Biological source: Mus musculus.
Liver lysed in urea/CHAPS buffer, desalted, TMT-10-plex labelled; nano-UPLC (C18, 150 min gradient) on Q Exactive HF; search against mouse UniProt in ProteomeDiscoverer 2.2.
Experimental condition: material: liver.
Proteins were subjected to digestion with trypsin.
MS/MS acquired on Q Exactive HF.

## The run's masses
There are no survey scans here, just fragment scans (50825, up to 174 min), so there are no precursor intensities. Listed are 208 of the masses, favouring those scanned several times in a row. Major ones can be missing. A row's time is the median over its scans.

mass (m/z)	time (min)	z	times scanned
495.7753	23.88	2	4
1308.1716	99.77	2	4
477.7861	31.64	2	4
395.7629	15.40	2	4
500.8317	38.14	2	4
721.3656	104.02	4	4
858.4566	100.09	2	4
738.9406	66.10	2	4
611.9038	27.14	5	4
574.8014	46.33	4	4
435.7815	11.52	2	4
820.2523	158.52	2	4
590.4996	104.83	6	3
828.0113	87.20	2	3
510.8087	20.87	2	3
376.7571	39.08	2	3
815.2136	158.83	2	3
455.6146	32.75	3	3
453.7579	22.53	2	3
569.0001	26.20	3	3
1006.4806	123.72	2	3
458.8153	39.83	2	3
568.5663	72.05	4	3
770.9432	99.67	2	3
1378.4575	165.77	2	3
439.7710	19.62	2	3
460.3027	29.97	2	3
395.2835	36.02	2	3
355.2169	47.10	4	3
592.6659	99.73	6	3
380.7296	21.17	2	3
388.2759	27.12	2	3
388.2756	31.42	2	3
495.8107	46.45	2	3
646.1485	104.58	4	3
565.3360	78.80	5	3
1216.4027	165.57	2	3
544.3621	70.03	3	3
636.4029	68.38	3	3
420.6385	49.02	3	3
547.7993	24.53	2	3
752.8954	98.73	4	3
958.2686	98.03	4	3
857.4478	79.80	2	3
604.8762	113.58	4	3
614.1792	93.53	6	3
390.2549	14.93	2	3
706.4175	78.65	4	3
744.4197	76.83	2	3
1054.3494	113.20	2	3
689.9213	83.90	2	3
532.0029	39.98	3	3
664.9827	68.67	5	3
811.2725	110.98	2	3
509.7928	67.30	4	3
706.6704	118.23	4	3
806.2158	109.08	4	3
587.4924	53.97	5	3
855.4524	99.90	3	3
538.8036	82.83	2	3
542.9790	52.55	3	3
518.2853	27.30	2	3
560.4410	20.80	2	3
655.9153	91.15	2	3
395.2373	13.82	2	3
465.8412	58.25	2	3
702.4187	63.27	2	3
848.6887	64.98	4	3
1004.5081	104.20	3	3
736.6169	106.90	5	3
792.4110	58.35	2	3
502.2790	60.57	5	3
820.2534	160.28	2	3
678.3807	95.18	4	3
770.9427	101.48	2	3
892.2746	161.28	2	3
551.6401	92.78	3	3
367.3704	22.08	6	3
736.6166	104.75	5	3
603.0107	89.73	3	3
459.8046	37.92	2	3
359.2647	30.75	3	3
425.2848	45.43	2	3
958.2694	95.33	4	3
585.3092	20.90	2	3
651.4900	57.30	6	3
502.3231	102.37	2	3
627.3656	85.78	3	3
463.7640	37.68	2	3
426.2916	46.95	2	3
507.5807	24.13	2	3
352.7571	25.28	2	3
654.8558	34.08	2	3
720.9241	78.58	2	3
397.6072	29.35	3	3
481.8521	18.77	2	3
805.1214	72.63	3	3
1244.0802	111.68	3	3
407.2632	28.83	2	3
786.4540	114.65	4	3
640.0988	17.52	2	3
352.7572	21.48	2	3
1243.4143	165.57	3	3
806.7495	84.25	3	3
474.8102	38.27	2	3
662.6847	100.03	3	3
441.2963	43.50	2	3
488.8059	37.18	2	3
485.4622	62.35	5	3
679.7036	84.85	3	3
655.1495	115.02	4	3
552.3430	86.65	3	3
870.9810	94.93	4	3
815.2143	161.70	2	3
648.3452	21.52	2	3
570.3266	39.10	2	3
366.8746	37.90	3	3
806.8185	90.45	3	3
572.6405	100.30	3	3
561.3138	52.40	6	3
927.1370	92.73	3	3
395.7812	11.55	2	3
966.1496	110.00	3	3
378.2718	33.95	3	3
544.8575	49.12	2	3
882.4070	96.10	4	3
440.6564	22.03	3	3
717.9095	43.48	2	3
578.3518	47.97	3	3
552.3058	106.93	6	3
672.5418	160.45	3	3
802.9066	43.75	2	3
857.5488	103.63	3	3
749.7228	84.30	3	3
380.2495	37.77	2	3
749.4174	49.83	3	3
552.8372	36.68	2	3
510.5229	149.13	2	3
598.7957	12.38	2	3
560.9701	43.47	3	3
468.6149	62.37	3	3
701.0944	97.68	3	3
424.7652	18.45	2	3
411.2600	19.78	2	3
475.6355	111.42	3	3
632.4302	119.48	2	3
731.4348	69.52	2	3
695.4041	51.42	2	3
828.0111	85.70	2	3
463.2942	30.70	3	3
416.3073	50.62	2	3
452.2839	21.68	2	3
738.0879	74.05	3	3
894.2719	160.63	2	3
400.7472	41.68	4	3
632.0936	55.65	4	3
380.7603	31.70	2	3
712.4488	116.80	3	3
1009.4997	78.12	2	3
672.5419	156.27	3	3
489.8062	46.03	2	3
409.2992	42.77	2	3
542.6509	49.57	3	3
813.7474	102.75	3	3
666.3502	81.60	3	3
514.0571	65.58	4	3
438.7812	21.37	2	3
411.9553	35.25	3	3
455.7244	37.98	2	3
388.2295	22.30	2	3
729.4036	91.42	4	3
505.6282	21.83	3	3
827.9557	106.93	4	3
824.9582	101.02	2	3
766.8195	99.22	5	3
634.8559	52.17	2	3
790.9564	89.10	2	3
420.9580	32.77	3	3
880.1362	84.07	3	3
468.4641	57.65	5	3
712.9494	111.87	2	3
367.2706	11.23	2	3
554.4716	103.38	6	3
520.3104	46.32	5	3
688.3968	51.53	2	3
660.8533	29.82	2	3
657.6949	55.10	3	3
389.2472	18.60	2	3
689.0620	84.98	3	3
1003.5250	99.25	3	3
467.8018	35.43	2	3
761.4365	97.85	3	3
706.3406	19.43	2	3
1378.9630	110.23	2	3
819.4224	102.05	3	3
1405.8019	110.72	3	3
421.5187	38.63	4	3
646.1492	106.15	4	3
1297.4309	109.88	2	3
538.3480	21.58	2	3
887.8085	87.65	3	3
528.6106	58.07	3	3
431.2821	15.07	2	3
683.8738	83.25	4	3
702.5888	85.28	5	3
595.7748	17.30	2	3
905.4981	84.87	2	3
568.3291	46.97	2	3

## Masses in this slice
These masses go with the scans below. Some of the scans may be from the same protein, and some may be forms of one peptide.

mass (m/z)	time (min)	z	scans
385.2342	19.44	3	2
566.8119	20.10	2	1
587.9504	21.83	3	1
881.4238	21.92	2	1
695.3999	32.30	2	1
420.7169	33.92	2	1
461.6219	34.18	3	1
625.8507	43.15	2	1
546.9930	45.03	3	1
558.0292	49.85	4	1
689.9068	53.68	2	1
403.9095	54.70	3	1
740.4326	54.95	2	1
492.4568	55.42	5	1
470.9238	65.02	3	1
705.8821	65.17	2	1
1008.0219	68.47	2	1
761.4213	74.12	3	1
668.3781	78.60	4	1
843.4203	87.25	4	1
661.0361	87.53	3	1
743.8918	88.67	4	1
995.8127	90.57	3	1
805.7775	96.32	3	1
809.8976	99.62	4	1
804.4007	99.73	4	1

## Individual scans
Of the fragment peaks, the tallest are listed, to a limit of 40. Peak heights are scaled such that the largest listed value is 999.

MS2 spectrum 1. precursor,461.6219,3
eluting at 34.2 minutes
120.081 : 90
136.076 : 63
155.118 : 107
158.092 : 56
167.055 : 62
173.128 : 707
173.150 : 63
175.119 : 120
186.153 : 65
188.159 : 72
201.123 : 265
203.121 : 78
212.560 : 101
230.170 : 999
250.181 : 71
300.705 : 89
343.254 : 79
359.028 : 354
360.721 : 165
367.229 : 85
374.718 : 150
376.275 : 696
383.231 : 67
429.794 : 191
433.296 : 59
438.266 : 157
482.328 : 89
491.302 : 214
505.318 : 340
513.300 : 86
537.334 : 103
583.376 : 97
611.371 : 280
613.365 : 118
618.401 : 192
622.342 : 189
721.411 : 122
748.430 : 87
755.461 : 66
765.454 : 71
Possible peptides:
1) (tmt)-IREHLEK(tmt) (99%)
From: Keratin, type I cytoskeletal 18 (Krt18, P05784) (or a close relative)
Ions assigned:
ion	m/z
tag ion	230.170
b2^2	250.181
b1	343.254
b4-17^2	374.718
y1	376.275
b4^2	383.231
b2-17	482.328
y2	505.318
b3-17	611.371
y3	618.401
b4-17	748.430
y4	755.461
b4	765.454

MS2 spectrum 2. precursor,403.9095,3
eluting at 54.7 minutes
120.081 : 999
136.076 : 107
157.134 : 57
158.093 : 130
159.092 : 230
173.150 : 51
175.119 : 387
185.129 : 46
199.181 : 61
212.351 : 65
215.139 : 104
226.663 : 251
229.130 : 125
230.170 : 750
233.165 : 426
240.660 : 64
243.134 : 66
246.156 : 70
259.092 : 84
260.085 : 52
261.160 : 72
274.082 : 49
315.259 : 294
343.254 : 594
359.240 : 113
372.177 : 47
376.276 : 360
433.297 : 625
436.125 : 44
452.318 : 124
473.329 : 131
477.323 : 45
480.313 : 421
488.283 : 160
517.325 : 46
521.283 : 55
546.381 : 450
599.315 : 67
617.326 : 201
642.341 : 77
Possible peptides:
1) (tmt)-IHLEELAR (99%)
From: Xaa-Pro dipeptidase (Pepd, Q11136)
Ions assigned:
ion	m/z
y1-17	158.093
y1	175.119
y2-17	229.130
tag ion	230.170
b2^2	240.660
y2	246.156
a1	315.259
b1	343.254
y3	359.240
internal LEE	372.177
a2	452.318
b2	480.313
y4	488.283
y5-18	599.315
y5	617.326

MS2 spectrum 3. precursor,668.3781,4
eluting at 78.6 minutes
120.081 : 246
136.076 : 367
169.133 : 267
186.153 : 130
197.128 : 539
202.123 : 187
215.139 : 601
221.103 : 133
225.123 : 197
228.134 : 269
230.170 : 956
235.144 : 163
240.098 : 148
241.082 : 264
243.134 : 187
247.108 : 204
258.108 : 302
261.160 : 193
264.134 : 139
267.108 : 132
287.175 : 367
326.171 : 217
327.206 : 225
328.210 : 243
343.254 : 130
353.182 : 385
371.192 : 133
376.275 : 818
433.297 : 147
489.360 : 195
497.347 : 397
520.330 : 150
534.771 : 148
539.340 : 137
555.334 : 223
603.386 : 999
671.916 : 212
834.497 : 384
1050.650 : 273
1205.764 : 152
Possible peptides:
1) ELQELVQYPVEHPDK(tmt)FLK(tmt) (90%)
From: Transitional endoplasmic reticulum ATPase (Vcp, Q01853)
Ions assigned:
ion	m/z
F immonium	120.081
Y immonium	136.076
internal PV-28	169.133
internal PV	197.128
a2	215.139
b2-18	225.123
internal VQ	228.134
tag ion	230.170
internal QE-18	240.098
b2	243.134
internal QE	258.108
internal FL	261.160
internal EH	267.108
internal PVE	326.171
b3-18	353.182
b3	371.192
y1	376.275
y2	489.360
y4^2	497.347
y6^2	603.386
y7^2	671.916
y10^2	834.497
y6	1205.764

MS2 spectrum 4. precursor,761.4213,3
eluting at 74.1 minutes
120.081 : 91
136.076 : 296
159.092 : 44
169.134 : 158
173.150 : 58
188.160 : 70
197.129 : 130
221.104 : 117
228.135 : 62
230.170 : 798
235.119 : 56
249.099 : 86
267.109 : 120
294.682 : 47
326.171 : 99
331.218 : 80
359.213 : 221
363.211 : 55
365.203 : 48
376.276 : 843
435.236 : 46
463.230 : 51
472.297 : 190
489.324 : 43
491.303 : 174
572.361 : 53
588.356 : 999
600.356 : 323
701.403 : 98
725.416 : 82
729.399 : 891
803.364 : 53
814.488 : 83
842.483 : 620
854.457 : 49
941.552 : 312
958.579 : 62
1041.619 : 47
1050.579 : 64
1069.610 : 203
Possible peptides:
1) (tmt)-ELQELVQYPVEHPDK(tmt) (99%)
From: Transitional endoplasmic reticulum ATPase (Vcp, Q01853)
Ions assigned:
ion	m/z
Y immonium	136.076
internal PV-28	169.134
internal PV	197.129
internal VQ	228.135
tag ion	230.170
internal HP	235.119
internal EH-18	249.099
internal EH	267.109
y3^2	294.682
internal PVE	326.171
a1	331.218
b1	359.213
y4^2	363.211
y1	376.276
internal PVEH	463.230
b2	472.297
y2	491.303
a3	572.361
y3	588.356
b3	600.356
a4	701.403
y4	725.416
b4	729.399
a5	814.488
b5	842.483
y5	854.457
b6	941.552
a7	1041.619
y7	1050.579
b7	1069.610

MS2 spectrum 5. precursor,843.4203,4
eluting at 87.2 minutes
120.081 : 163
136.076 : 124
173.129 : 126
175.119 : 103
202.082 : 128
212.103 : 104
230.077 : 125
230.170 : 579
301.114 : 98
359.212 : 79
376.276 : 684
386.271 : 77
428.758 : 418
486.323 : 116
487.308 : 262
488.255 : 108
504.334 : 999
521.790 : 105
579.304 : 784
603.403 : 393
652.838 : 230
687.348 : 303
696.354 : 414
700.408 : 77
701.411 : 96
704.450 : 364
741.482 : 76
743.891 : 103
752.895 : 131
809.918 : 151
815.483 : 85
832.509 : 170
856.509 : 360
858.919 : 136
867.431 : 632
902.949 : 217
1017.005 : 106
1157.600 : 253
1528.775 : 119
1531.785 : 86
Possible peptides:
1) (tmt)-RLLEDGEDFSLNDALDSSNSMQTVQK(tmt) (90%)
From: Keratin, type I cytoskeletal 18 (Krt18, P05784) (or a close relative)
Ions assigned:
ion	m/z
F immonium	120.081
internal SN	202.082
internal ND	230.077
tag ion	230.170
internal NDA	301.114
y1	376.276
b1	386.271
b5^2	428.758
y2-18	486.323
y2-17	487.308
y2	504.334
b7^2	521.790
b8^2	579.304
y3	603.403
b9^2	652.838
b10-18^2	687.348
b10^2	696.354
y4	704.450
b4	741.482
b11-18^2	743.891
b11^2	752.895
b12^2	809.918
y5-17	815.483
y5	832.509
b5	856.509
b13-17^2	858.919
b13^2	867.431
b14^2	902.949
b16^2	1017.005
b8	1157.600

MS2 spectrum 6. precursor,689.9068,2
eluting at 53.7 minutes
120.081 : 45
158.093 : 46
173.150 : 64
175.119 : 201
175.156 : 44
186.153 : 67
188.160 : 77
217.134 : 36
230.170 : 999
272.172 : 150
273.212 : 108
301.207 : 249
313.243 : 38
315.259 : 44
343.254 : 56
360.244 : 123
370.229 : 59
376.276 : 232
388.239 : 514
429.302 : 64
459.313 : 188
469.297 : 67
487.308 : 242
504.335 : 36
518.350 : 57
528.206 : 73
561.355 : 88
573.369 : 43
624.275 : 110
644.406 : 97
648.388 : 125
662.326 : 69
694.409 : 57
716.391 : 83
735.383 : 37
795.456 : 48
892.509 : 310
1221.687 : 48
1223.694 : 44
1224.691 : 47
Possible peptides:
1) (tmt)-ASVPFSGQK(tmt) (99%)
From: Xaa-Pro dipeptidase (Pepd, Q11136)
Ions assigned:
ion	m/z
F immonium	120.081
tag ion	230.170
a1	273.212
b1	301.207
a2	360.244
b2-18	370.229
y1	376.276
b2	388.239
a3	459.313
b3-18	469.297
b3	487.308
y2	504.335
y3	561.355
y4	648.388
y5	795.456
y6	892.509

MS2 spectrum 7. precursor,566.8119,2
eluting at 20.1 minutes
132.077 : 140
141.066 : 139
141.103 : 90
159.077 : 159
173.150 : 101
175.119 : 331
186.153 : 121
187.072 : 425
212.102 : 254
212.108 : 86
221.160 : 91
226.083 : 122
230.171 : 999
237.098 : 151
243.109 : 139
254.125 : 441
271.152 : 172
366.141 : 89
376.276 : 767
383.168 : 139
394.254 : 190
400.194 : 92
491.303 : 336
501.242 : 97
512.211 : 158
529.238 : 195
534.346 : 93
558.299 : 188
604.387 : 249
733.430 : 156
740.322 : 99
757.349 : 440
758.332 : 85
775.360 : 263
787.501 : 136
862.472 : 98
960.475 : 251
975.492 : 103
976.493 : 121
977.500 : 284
Possible peptides:
1) NREELDK(tmt) (99%)
From: Keratin, type I cytoskeletal 18 (Krt18, P05784) (or a close relative)
Ions assigned:
ion	m/z
tag ion	230.171
b2-17	254.125
b2	271.152
y1	376.276
b3-17	383.168
b3	400.194
y2	491.303
a4	501.242
b4-17	512.211
b4	529.238
parent-17^2	558.299
y3	604.387
y4	733.430
b6-17	740.322
b6	757.349
y5	862.472

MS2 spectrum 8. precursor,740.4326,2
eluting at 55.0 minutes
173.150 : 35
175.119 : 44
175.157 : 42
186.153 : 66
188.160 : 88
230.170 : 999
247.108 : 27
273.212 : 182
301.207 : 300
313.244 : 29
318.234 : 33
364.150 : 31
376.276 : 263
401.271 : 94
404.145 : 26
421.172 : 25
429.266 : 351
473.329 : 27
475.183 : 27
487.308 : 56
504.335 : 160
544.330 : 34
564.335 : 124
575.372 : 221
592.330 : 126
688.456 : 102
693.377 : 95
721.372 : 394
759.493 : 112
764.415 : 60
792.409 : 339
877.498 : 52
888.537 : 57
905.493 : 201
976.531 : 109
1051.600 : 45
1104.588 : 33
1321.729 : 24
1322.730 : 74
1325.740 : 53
Possible peptides:
1) (tmt)-AQYEALAQK(tmt) (99%)
From: Keratin, type I cytoskeletal 18 (Krt18, P05784) (or a close relative)
Ions assigned:
ion	m/z
tag ion	230.170
a1	273.212
b1	301.207
internal YEA	364.150
y1	376.276
a2	401.271
internal QYE	421.172
b2	429.266
y2-17	487.308
y2	504.335
a3	564.335
y3	575.372
b3	592.330
y4	688.456
a4	693.377
b4	721.372
y5	759.493
a5	764.415
b5	792.409
a6	877.498
y6	888.537
b6	905.493
b7	976.531
y7	1051.600
b8	1104.588

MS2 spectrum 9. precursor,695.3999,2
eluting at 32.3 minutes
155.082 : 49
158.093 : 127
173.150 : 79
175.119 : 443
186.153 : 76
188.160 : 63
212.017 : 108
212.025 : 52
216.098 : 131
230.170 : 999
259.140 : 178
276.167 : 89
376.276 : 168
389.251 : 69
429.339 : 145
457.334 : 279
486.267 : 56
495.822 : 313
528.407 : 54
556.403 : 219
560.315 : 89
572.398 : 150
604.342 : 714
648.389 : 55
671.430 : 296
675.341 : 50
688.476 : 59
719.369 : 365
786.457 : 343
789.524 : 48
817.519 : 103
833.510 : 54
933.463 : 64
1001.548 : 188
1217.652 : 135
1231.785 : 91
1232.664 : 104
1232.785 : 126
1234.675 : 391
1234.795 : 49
Possible peptides:
1) (tmt)-KVVDDTNITR (65%)
2) K(tmt)VVDDTNITR (30%)
Too few site-determining ions to place the modification firmly.
From: Keratin, type I cytoskeletal 18 (Krt18, P05784) (or a close relative)
Ions assigned, assuming the first:
ion	m/z
y1-17	158.093
y1	175.119
internal TN	216.098
tag ion	230.170
y2-17	259.140
y2	276.167
y3	389.251
a2	429.339
b2	457.334
y4-17	486.267
a3	528.407
b3	556.403
y5	604.342
b4	671.430
y6	719.369
b5	786.457
y8	933.463
b7	1001.548

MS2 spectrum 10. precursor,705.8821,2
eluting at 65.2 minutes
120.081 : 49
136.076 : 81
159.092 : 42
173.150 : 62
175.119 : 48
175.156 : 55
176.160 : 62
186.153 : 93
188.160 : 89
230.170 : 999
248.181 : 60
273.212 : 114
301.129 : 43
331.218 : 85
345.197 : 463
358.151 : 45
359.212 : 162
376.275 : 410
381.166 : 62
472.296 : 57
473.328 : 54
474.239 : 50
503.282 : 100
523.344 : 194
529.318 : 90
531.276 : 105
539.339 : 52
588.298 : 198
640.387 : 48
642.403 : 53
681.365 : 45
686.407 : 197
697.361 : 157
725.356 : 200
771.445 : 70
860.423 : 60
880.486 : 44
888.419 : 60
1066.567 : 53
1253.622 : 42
Possible peptides:
1) (tmt)-DWGHYFK(tmt) (99%)
From: Keratin, type I cytoskeletal 18 (Krt18, P05784) (or a close relative)
Ions assigned:
ion	m/z
F immonium	120.081
Y immonium	136.076
W immonium	159.092
tag ion	230.170
internal HY	301.129
b1	345.197
internal GHY	358.151
y1	376.275
internal WGH	381.166
a2	503.282
y2	523.344
b2	531.276
b3	588.298
y3	686.407
a4	697.361
b4	725.356
a5	860.423
y5	880.486
b5	888.419
y6	1066.567

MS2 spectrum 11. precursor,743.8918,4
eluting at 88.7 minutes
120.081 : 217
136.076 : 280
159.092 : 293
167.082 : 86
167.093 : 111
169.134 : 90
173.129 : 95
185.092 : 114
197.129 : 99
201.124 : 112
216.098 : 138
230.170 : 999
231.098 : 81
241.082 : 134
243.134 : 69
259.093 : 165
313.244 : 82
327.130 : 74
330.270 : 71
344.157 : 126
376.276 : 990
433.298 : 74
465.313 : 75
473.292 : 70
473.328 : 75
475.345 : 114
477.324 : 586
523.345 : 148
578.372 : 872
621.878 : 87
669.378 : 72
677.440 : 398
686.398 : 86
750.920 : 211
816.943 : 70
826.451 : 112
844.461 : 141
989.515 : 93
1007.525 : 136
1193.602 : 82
Possible peptides:
1) EELDK(tmt)YWSQQIEESTTVVTTK(tmt) (90%)
From: Keratin, type I cytoskeletal 18 (Krt18, P05784) (or a close relative)
Ions assigned:
ion	m/z
Y immonium	136.076
W immonium	159.092
internal TV-28	173.129
internal TV	201.124
internal SQ	216.098
tag ion	230.170
a2	231.098
b2-18	241.082
internal EL	243.134
b2	259.093
internal SQQ	344.157
y1	376.276
internal DK(tmt)	473.292
y2	477.324
y3	578.372
y4	677.440
b5-18	826.451
b5	844.461
b6-18	989.515
b6	1007.525
b7	1193.602

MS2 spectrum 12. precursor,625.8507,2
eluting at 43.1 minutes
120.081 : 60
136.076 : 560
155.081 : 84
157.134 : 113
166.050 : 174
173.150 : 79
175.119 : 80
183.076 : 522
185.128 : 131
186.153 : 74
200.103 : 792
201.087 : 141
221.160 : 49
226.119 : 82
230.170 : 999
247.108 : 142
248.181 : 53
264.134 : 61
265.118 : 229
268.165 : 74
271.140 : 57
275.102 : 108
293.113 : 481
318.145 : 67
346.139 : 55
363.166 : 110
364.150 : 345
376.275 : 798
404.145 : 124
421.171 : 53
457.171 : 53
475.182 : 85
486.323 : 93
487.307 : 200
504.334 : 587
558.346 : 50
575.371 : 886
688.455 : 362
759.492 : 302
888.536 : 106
Compared with scan 8, the neutral mass is about 229.16 Da lighter. Recurring here: that scan's y1, y2, y3, y4, y5 and y6. Shifted by that mass: scan 8's b2 to 200.103, b3 to 363.166.
Possible peptides:
1) AQYEALAQK(tmt) (99%)
From: Keratin, type I cytoskeletal 18 (Krt18, P05784) (or a close relative)
Ions assigned:
ion	m/z
Y immonium	136.076
internal AL-28	157.134
b2-17	183.076
internal AL	185.128
b2	200.103
internal EA	201.087
tag ion	230.170
internal YE-28	265.118
internal YE-18	275.102
internal YE	293.113
b3-17	346.139
b3	363.166
internal YEA	364.150
y1	376.275
internal QYE	421.171
b4-17	475.182
y2-18	486.323
y2-17	487.307
y2	504.334
y3-17	558.346
y3	575.371
y4	688.455
y5	759.492
y6	888.536

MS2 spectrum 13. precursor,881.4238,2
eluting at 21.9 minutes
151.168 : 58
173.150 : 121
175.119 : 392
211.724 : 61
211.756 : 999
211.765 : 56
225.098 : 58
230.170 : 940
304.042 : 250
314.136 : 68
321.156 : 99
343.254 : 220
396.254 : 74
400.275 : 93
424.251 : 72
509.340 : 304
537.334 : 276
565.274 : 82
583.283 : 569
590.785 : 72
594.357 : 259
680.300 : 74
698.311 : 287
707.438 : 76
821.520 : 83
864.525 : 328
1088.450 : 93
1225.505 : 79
Possible peptides:
1) (tmt)-IGHHSTSDDSSAYR (99%)
From: 2-oxoisovalerate dehydrogenase subunit alpha, mitochondrial (Bckdha, P50136)
Ions assigned:
ion	m/z
y1	175.119
internal HS	225.098
tag ion	230.170
y2-17	321.156
b1	343.254
b2	400.275
a3	509.340
b3	537.334
y5-18	565.274
y5	583.283
y6-18	680.300
y6	698.311
y10	1088.450
y11	1225.505

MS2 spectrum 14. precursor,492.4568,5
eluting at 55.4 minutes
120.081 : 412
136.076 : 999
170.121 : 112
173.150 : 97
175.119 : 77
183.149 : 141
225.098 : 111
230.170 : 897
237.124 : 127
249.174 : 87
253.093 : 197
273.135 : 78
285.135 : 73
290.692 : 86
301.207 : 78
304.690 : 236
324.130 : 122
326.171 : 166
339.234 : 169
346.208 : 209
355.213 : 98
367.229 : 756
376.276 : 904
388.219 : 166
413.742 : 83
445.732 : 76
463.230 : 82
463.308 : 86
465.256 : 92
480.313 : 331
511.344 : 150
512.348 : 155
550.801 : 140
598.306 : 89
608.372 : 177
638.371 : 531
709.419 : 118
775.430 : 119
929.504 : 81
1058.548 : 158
Possible peptides:
1) (tmt)-HLQTYGEHYPLDHFDK(tmt) (99%)
From: a variant or close relative of 2-oxoisovalerate dehydrogenase subunit alpha, mitochondrial (Bckdha, P50136)
Ions assigned:
ion	m/z
F immonium	120.081
Y immonium	136.076
internal DH-28	225.098
tag ion	230.170
internal DH	253.093
internal HF	285.135
b3^2	304.690
internal GEH	324.130
internal PLD	326.171
a1	339.234
b4-18^2	346.208
b4^2	355.213
b1	367.229
y1	376.276
y4^2	388.219
y5^2	445.732
internal PLDH	463.230
b6^2	465.256
b2	480.313
y7^2	550.801
b8^2	598.306
b3	608.372
y3	638.371
b4	709.419
y4	775.430
b6	929.504
b7	1058.548

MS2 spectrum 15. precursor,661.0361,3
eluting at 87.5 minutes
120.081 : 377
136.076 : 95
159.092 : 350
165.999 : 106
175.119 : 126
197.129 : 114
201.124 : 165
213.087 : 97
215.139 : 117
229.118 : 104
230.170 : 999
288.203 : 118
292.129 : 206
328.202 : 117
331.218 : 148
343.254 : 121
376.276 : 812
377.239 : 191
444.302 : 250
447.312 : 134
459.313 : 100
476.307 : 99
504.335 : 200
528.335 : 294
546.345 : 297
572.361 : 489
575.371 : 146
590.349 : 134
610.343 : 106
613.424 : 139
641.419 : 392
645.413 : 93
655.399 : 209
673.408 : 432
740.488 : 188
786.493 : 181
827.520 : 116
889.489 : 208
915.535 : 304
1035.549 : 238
Possible peptides:
1) (tmt)-TLQTLEIDLDSM(ox)K(tmt) (99%)
From: Keratin, type I cytoskeletal 18 (Krt18, P05784) (or a close relative)
Ions assigned:
ion	m/z
tag ion	230.170
b1	331.218
y1	376.276
b2	444.302
y2-64	459.313
y3-64	546.345
b3	572.361
y3	610.343
a4	645.413
b4-18	655.399
b4	673.408
b5	786.493
y6-64	889.489
b6	915.535

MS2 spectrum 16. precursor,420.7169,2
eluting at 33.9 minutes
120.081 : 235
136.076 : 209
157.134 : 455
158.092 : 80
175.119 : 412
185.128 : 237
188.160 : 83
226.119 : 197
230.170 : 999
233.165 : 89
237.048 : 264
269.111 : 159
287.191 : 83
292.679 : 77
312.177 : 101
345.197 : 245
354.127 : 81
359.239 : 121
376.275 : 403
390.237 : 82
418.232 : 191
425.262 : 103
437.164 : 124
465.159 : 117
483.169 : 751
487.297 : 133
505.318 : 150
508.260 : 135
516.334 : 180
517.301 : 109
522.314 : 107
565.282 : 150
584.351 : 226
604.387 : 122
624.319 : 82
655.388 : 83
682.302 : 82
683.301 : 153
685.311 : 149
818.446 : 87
Possible peptides: no reliable match

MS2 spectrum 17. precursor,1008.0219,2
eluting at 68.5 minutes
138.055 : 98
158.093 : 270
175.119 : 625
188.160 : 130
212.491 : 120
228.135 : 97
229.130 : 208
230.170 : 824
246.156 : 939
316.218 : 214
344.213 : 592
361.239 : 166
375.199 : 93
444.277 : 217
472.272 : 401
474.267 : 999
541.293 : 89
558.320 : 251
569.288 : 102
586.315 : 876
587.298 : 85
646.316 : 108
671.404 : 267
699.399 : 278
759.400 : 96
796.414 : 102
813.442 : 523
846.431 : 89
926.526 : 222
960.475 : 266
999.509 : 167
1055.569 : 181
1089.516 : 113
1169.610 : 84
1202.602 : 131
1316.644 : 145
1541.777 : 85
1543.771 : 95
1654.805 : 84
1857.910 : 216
Possible peptides:
1) (tmt)-NQNINLENSLGDVEAR (99%)
From: Keratin, type I cytoskeletal 18 (Krt18, P05784) (or a close relative)
Ions assigned:
ion	m/z
y1-17	158.093
y1	175.119
internal NI	228.135
y2-17	229.130
tag ion	230.170
y2	246.156
a1	316.218
b1	344.213
y3	375.199
a2	444.277
b2	472.272
y4	474.267
a3	558.320
b3-17	569.288
b3	586.315
y6	646.316
a4	671.404
b4	699.399
y7	759.400
b5-17	796.414
b5	813.442
y8	846.431
b6	926.526
y9	960.475
parent-17^2	999.509
b7	1055.569
y10	1089.516
b8	1169.610
y11	1202.602
y12	1316.644
b12	1541.777
y14	1543.771
y15-17	1654.805

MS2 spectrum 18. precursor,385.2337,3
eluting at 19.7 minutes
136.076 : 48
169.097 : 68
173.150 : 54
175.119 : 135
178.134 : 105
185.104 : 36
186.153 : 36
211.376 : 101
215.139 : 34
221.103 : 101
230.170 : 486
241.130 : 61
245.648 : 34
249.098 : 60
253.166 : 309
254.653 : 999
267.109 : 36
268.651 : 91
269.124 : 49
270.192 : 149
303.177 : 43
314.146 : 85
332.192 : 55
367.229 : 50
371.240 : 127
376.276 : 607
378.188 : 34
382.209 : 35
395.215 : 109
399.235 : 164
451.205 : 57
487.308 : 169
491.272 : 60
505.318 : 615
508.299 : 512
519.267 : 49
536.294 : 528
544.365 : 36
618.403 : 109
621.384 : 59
Against scan 1, the neutral mass is about 229.16 Da lighter. Recurring here: scan 1's y1, y2 and y3. Moved by the same mass, divided by the ion's charge: that scan's b4 to 536.294, b4^2 to 268.651.
Possible peptides:
1) IREHLEK(tmt) (98%)
From: Keratin, type I cytoskeletal 18 (Krt18, P05784) (or a close relative)
Ions assigned:
ion	m/z
tag ion	230.170
internal EH-18	249.098
y2^2	253.166
internal EH	267.109
b4^2	268.651
b2	270.192
a3	371.240
y1	376.276
b3-17	382.209
b3	399.235
y2-18	487.308
y2	505.318
a4	508.299
b4-17	519.267
b4	536.294
y3	618.403

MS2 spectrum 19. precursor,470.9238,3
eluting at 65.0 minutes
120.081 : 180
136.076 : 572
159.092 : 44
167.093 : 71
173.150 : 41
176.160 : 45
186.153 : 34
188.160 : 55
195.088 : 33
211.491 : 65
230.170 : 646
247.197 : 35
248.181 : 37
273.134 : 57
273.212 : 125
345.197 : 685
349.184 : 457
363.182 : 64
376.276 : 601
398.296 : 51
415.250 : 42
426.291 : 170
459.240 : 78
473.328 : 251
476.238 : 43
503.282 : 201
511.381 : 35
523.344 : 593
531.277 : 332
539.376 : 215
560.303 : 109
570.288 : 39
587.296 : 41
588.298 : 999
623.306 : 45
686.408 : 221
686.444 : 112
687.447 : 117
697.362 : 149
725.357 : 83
The same neutral mass as scan 10, at another charge and at about the same time. Shared peaks include scan 10's b1, b2, b3, b4, y1, y2 and y3.
Possible peptides:
1) (tmt)-DWGHYFK(tmt) (99%)
From: Keratin, type I cytoskeletal 18 (Krt18, P05784) (or a close relative)
Ions assigned:
ion	m/z
F immonium	120.081
Y immonium	136.076
W immonium	159.092
internal GH-28	167.093
internal GH	195.088
tag ion	230.170
b1	345.197
b4^2	363.182
y1	376.276
a2	503.282
y2	523.344
b2	531.277
a3	560.303
b3-18	570.288
b3	588.298
y3	686.408
a4	697.362
b4	725.357

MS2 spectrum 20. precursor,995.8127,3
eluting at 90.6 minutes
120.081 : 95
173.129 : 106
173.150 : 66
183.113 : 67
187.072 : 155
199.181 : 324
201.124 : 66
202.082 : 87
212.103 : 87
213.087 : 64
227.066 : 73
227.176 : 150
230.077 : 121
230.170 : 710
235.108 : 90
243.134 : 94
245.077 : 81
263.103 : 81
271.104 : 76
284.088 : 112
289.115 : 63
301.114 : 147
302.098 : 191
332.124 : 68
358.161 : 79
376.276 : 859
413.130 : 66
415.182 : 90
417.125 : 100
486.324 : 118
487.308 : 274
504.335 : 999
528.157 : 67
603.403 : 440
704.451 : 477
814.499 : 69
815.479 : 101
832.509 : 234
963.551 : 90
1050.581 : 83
Relative to scan 5, this peptide measures about 385.24 Da lighter. Recurring here: scan 5's y1, y2, y3, y4 and y5.
Possible peptides:
1) LLEDGEDFSLNDALDSSNSMQTVQK(tmt) (90%)
From: Keratin, type I cytoskeletal 18 (Krt18, P05784) (or a close relative)
Ions assigned:
ion	m/z
F immonium	120.081
internal SL-28	173.129
internal SL-18	183.113
internal GE	187.072
a2	199.181
internal SL	201.124
internal SN	202.082
internal ED-18	227.066
b2	227.176
internal ND	230.077
tag ion	230.170
internal FS	235.108
internal LE	243.134
internal ED	245.077
internal DF	263.103
internal SSN-18	271.104
internal EDG-18	284.088
internal SSN	289.115
internal NDA	301.114
internal EDG	302.098
internal LED	358.161
y1	376.276
internal LEDG	415.182
internal DGED	417.125
y2-18	486.324
y2-17	487.308
y2	504.335
y3	603.403
y4	704.451
y5-18	814.499
y5-17	815.479
y5	832.509
y6	963.551
y7	1050.581

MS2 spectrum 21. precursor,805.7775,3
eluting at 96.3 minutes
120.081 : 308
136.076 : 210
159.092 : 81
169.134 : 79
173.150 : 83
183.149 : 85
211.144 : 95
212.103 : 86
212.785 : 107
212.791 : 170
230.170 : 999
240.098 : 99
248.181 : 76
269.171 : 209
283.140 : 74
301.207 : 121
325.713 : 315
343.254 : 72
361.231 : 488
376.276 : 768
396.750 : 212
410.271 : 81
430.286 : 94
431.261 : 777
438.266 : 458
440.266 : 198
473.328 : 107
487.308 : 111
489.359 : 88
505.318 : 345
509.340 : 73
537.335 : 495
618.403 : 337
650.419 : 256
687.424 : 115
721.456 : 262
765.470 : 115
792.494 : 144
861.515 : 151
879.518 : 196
Possible peptides:
1) (tmt)-AHVLAASVEQATENFLEK(tmt) (95%)
From: Catenin alpha-1 (Ctnna1, P26231)
Ions assigned:
ion	m/z
F immonium	120.081
tag ion	230.170
b3^2	269.171
b1	301.207
b4^2	325.713
b5^2	361.231
y1	376.276
b6^2	396.750
a2	410.271
b7-18^2	431.261
b2	438.266
b7^2	440.266
y2-18	487.308
y2	505.318
a3	509.340
b3	537.335
y3	618.403
b4	650.419
b5	721.456
y4	765.470
b6	792.494
b7-18	861.515
b7	879.518

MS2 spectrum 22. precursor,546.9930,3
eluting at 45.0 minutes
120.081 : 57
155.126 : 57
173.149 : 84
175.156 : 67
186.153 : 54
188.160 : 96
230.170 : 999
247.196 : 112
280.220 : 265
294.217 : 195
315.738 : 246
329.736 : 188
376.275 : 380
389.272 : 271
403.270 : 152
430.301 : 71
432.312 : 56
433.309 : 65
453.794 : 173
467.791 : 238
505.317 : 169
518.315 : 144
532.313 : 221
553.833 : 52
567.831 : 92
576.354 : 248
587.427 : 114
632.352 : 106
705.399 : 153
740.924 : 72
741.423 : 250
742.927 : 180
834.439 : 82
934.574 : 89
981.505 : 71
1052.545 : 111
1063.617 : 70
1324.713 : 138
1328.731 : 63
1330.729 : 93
Possible peptides:
1) (tmt)-K(tmt)AFEEAEK(tmt) (99%)
From: Transitional endoplasmic reticulum ATPase (Vcp, Q01853)
Ions assigned:
ion	m/z
F immonium	120.081
tag ion	230.170
b1^2	294.217
b2^2	329.736
y1	376.275
b3^2	403.270
b4^2	467.791
y2	505.317
b5^2	532.313
b6^2	567.831
y3	576.354
b1	587.427
b7^2	632.352
y4	705.399
y5	834.439
b4	934.574
y6	981.505
y7	1052.545
b5	1063.617

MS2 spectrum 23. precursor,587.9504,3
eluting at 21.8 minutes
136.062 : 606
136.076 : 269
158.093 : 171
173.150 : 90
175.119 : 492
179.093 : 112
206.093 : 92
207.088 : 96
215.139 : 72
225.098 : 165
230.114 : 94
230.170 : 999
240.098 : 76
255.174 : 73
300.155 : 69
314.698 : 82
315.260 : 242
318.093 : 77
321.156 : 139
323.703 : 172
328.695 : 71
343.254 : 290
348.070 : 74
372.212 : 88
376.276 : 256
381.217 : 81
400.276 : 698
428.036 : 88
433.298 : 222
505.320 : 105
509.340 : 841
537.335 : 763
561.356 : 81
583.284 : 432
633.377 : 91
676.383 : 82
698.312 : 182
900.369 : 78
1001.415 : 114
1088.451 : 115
Same neutral mass as scan 13, at another charge and at about the same time. Recurring here: scan 13's b1, b2, b3, y1, y5, y6 and y10.
Possible peptides:
1) (tmt)-IGHHSTSDDSSAYR (99%)
From: 2-oxoisovalerate dehydrogenase subunit alpha, mitochondrial (Bckdha, P50136)
Ions assigned:
ion	m/z
Y immonium	136.076
y1-17	158.093
y1	175.119
internal HS-18	207.088
internal HS	225.098
tag ion	230.170
a1	315.260
internal SDD	318.093
y2-17	321.156
b4-18^2	328.695
b1	343.254
b5-18^2	372.212
b5^2	381.217
b2	400.276
a3	509.340
b3	537.335
y5	583.284
y6	698.312
y8	900.369
y9	1001.415
y10	1088.451

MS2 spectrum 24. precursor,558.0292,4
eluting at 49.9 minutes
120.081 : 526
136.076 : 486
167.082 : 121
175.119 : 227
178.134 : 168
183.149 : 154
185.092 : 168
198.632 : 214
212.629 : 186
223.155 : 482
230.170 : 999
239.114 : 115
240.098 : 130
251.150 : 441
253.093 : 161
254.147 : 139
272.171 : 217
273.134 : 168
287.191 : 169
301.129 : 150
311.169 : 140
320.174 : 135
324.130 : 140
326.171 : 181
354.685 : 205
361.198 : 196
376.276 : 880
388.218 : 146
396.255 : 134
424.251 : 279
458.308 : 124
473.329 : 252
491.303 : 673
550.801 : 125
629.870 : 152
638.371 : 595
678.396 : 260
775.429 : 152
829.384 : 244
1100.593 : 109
Relative to scan 14, the neutral mass is about 229.16 Da lighter. The peaks in common include scan 14's y1, y3, y4, y4^2 and y7^2. Moved by the same mass: that scan's b2 to 251.150, b7 to 829.384.
Possible peptides:
1) HLQTYGEHYPLDHFDK(tmt) (90%)
From: a variant or close relative of 2-oxoisovalerate dehydrogenase subunit alpha, mitochondrial (Bckdha, P50136)
Ions assigned:
ion	m/z
F immonium	120.081
Y immonium	136.076
a2	223.155
tag ion	230.170
b2	251.150
internal DH	253.093
internal HY-28	273.134
internal HY	301.129
internal GEH	324.130
internal PLD	326.171
b3-18	361.198
y1	376.276
y4^2	388.218
y2	491.303
y7^2	550.801
y3	638.371
y4	775.429
b7	829.384
y7	1100.593

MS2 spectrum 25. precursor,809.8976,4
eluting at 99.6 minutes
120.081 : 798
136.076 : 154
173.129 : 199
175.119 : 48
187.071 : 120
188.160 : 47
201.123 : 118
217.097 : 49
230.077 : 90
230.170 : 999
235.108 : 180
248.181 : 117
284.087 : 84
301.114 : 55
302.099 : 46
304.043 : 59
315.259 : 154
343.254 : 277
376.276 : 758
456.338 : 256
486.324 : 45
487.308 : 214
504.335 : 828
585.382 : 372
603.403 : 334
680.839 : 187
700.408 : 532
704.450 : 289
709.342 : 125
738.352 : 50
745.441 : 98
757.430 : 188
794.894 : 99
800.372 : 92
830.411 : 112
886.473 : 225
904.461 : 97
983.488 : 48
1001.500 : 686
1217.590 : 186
Against scan 20, the neutral mass is about 251.15 Da heavier. Shared peaks include that scan's y1, y2, y3 and y4.
Possible peptides:
1) (tmt)-LLEDGEDFSLNDALDSSNSMQTVQK(tmt), carrying a sodium ion in place of a proton (+21.982 Da) at an undetermined site (90%)
From: Keratin, type I cytoskeletal 18 (Krt18, P05784) (or a close relative)
Ions assigned:
ion	m/z
F immonium	120.081
internal SL-28	173.129
internal GE	187.071
internal SL	201.123
internal FS-18	217.097
internal ND	230.077
tag ion	230.170
internal FS	235.108
internal EDG-18	284.087
internal NDA	301.114
internal EDG	302.099
a1	315.259
b1	343.254
y1	376.276
b2	456.338
y2-18	486.324
y2-17	487.308
y2	504.335
b3	585.382
y3	603.403
b4	700.408
y4	704.450
y11^2	738.352
b5	757.430
y12^2	794.894
y13^2	830.411
b6	886.473
b7-18	983.488
b7	1001.500
b9-18	1217.590

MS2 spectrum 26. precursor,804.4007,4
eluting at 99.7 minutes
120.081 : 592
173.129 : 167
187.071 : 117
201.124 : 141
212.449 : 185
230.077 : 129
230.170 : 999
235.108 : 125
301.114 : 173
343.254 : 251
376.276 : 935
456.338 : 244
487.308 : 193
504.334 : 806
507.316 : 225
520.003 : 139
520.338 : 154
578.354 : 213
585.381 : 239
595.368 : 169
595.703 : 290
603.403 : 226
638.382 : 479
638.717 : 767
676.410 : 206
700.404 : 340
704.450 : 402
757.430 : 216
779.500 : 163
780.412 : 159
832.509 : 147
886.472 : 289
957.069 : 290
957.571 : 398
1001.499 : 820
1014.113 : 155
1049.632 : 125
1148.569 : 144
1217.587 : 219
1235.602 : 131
Compared with scan 20, this peptide measures about 229.16 Da heavier. Shared peaks include that scan's y1, y2, y3, y4 and y5. Shifted by that mass: that scan's b2 to 456.338.
Possible peptides:
1) (tmt)-LLEDGEDFSLNDALDSSNSMQTVQK(tmt) (99%)
From: Keratin, type I cytoskeletal 18 (Krt18, P05784) (or a close relative)
Ions assigned:
ion	m/z
F immonium	120.081
internal SL-28	173.129
internal GE	187.071
internal SL	201.124
internal ND	230.077
tag ion	230.170
internal FS	235.108
internal NDA	301.114
b1	343.254
y1	376.276
b2	456.338
y2-17	487.308
y2	504.334
b3	585.381
y3	603.403
b4	700.404
y4	704.450
b5	757.430
y5	832.509
b6	886.472
b7	1001.499
b8	1148.569
b9-18	1217.587
b9	1235.602

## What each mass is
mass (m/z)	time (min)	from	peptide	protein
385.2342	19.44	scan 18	IREHLEK(tmt)	Krt18 (or a close relative)
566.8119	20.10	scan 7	NREELDK(tmt)	Krt18 (or a close relative)
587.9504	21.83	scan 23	(tmt)-IGHHSTSDDSSAYR	Bckdha
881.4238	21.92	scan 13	(tmt)-IGHHSTSDDSSAYR	Bckdha
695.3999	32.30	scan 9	(tmt)-KVVDDTNITR (site uncertain)	Krt18 (or a close relative)
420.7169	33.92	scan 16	unassigned	-
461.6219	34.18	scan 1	(tmt)-IREHLEK(tmt)	Krt18 (or a close relative)
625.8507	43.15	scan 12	AQYEALAQK(tmt)	Krt18 (or a close relative)
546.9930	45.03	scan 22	(tmt)-K(tmt)AFEEAEK(tmt)	Vcp
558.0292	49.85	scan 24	HLQTYGEHYPLDHFDK(tmt)	a variant or close relative of Bckdha
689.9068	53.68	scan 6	(tmt)-ASVPFSGQK(tmt)	Pepd
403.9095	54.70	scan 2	(tmt)-IHLEELAR	Pepd
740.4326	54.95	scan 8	(tmt)-AQYEALAQK(tmt)	Krt18 (or a close relative)
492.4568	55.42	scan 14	(tmt)-HLQTYGEHYPLDHFDK(tmt)	a variant or close relative of Bckdha
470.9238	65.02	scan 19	(tmt)-DWGHYFK(tmt)	Krt18 (or a close relative)
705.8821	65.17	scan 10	(tmt)-DWGHYFK(tmt)	Krt18 (or a close relative)
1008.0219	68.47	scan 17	(tmt)-NQNINLENSLGDVEAR	Krt18 (or a close relative)
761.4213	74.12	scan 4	(tmt)-ELQELVQYPVEHPDK(tmt)	Vcp
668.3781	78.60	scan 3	ELQELVQYPVEHPDK(tmt)FLK(tmt)	Vcp
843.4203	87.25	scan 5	(tmt)-RLLEDGEDFSLNDALDSSNSMQTVQK(tmt)	Krt18 (or a close relative)
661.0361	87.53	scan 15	(tmt)-TLQTLEIDLDSM(ox)K(tmt)	Krt18 (or a close relative)
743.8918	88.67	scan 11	EELDK(tmt)YWSQQIEESTTVVTTK(tmt)	Krt18 (or a close relative)
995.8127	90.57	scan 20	LLEDGEDFSLNDALDSSNSMQTVQK(tmt)	Krt18 (or a close relative)
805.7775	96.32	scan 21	(tmt)-AHVLAASVEQATENFLEK(tmt)	Ctnna1
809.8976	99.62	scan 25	(tmt)-LLEDGEDFSLNDALDSSNSMQTVQK(tmt) with a sodium ion in place of a proton (+21.982 Da) (unlocalised)	Krt18 (or a close relative)
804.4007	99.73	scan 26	(tmt)-LLEDGEDFSLNDALDSSNSMQTVQK(tmt)	Krt18 (or a close relative)

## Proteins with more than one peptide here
- Scans 1, 5, 7, 8, 9, 10, 11, 12, 15, 17, 18, 19, 20, 25 and 26: 10 peptides of Keratin, type I cytoskeletal 18 (Krt18, P05784). These scans cover residues 104-110, 118-124, 180-189, 247-278, 295-323 and 375-400 of its 423 residues. 2 of the peptides could also come from a close relative.
- Scans 2 and 6: 2 peptides of Xaa-Pro dipeptidase (Pepd, Q11136). These scans cover residues 336-343 and 485-493 of its 493 residues.
- Scans 3, 4 and 22: 3 peptides of Transitional endoplasmic reticulum ATPase (Vcp, Q01853). These scans cover residues 288-295 and 488-505 of its 806 residues.
- Scans 13, 14, 23 and 24: 2 peptides of 2-oxoisovalerate dehydrogenase subunit alpha, mitochondrial (Bckdha, P50136) or of its close relatives.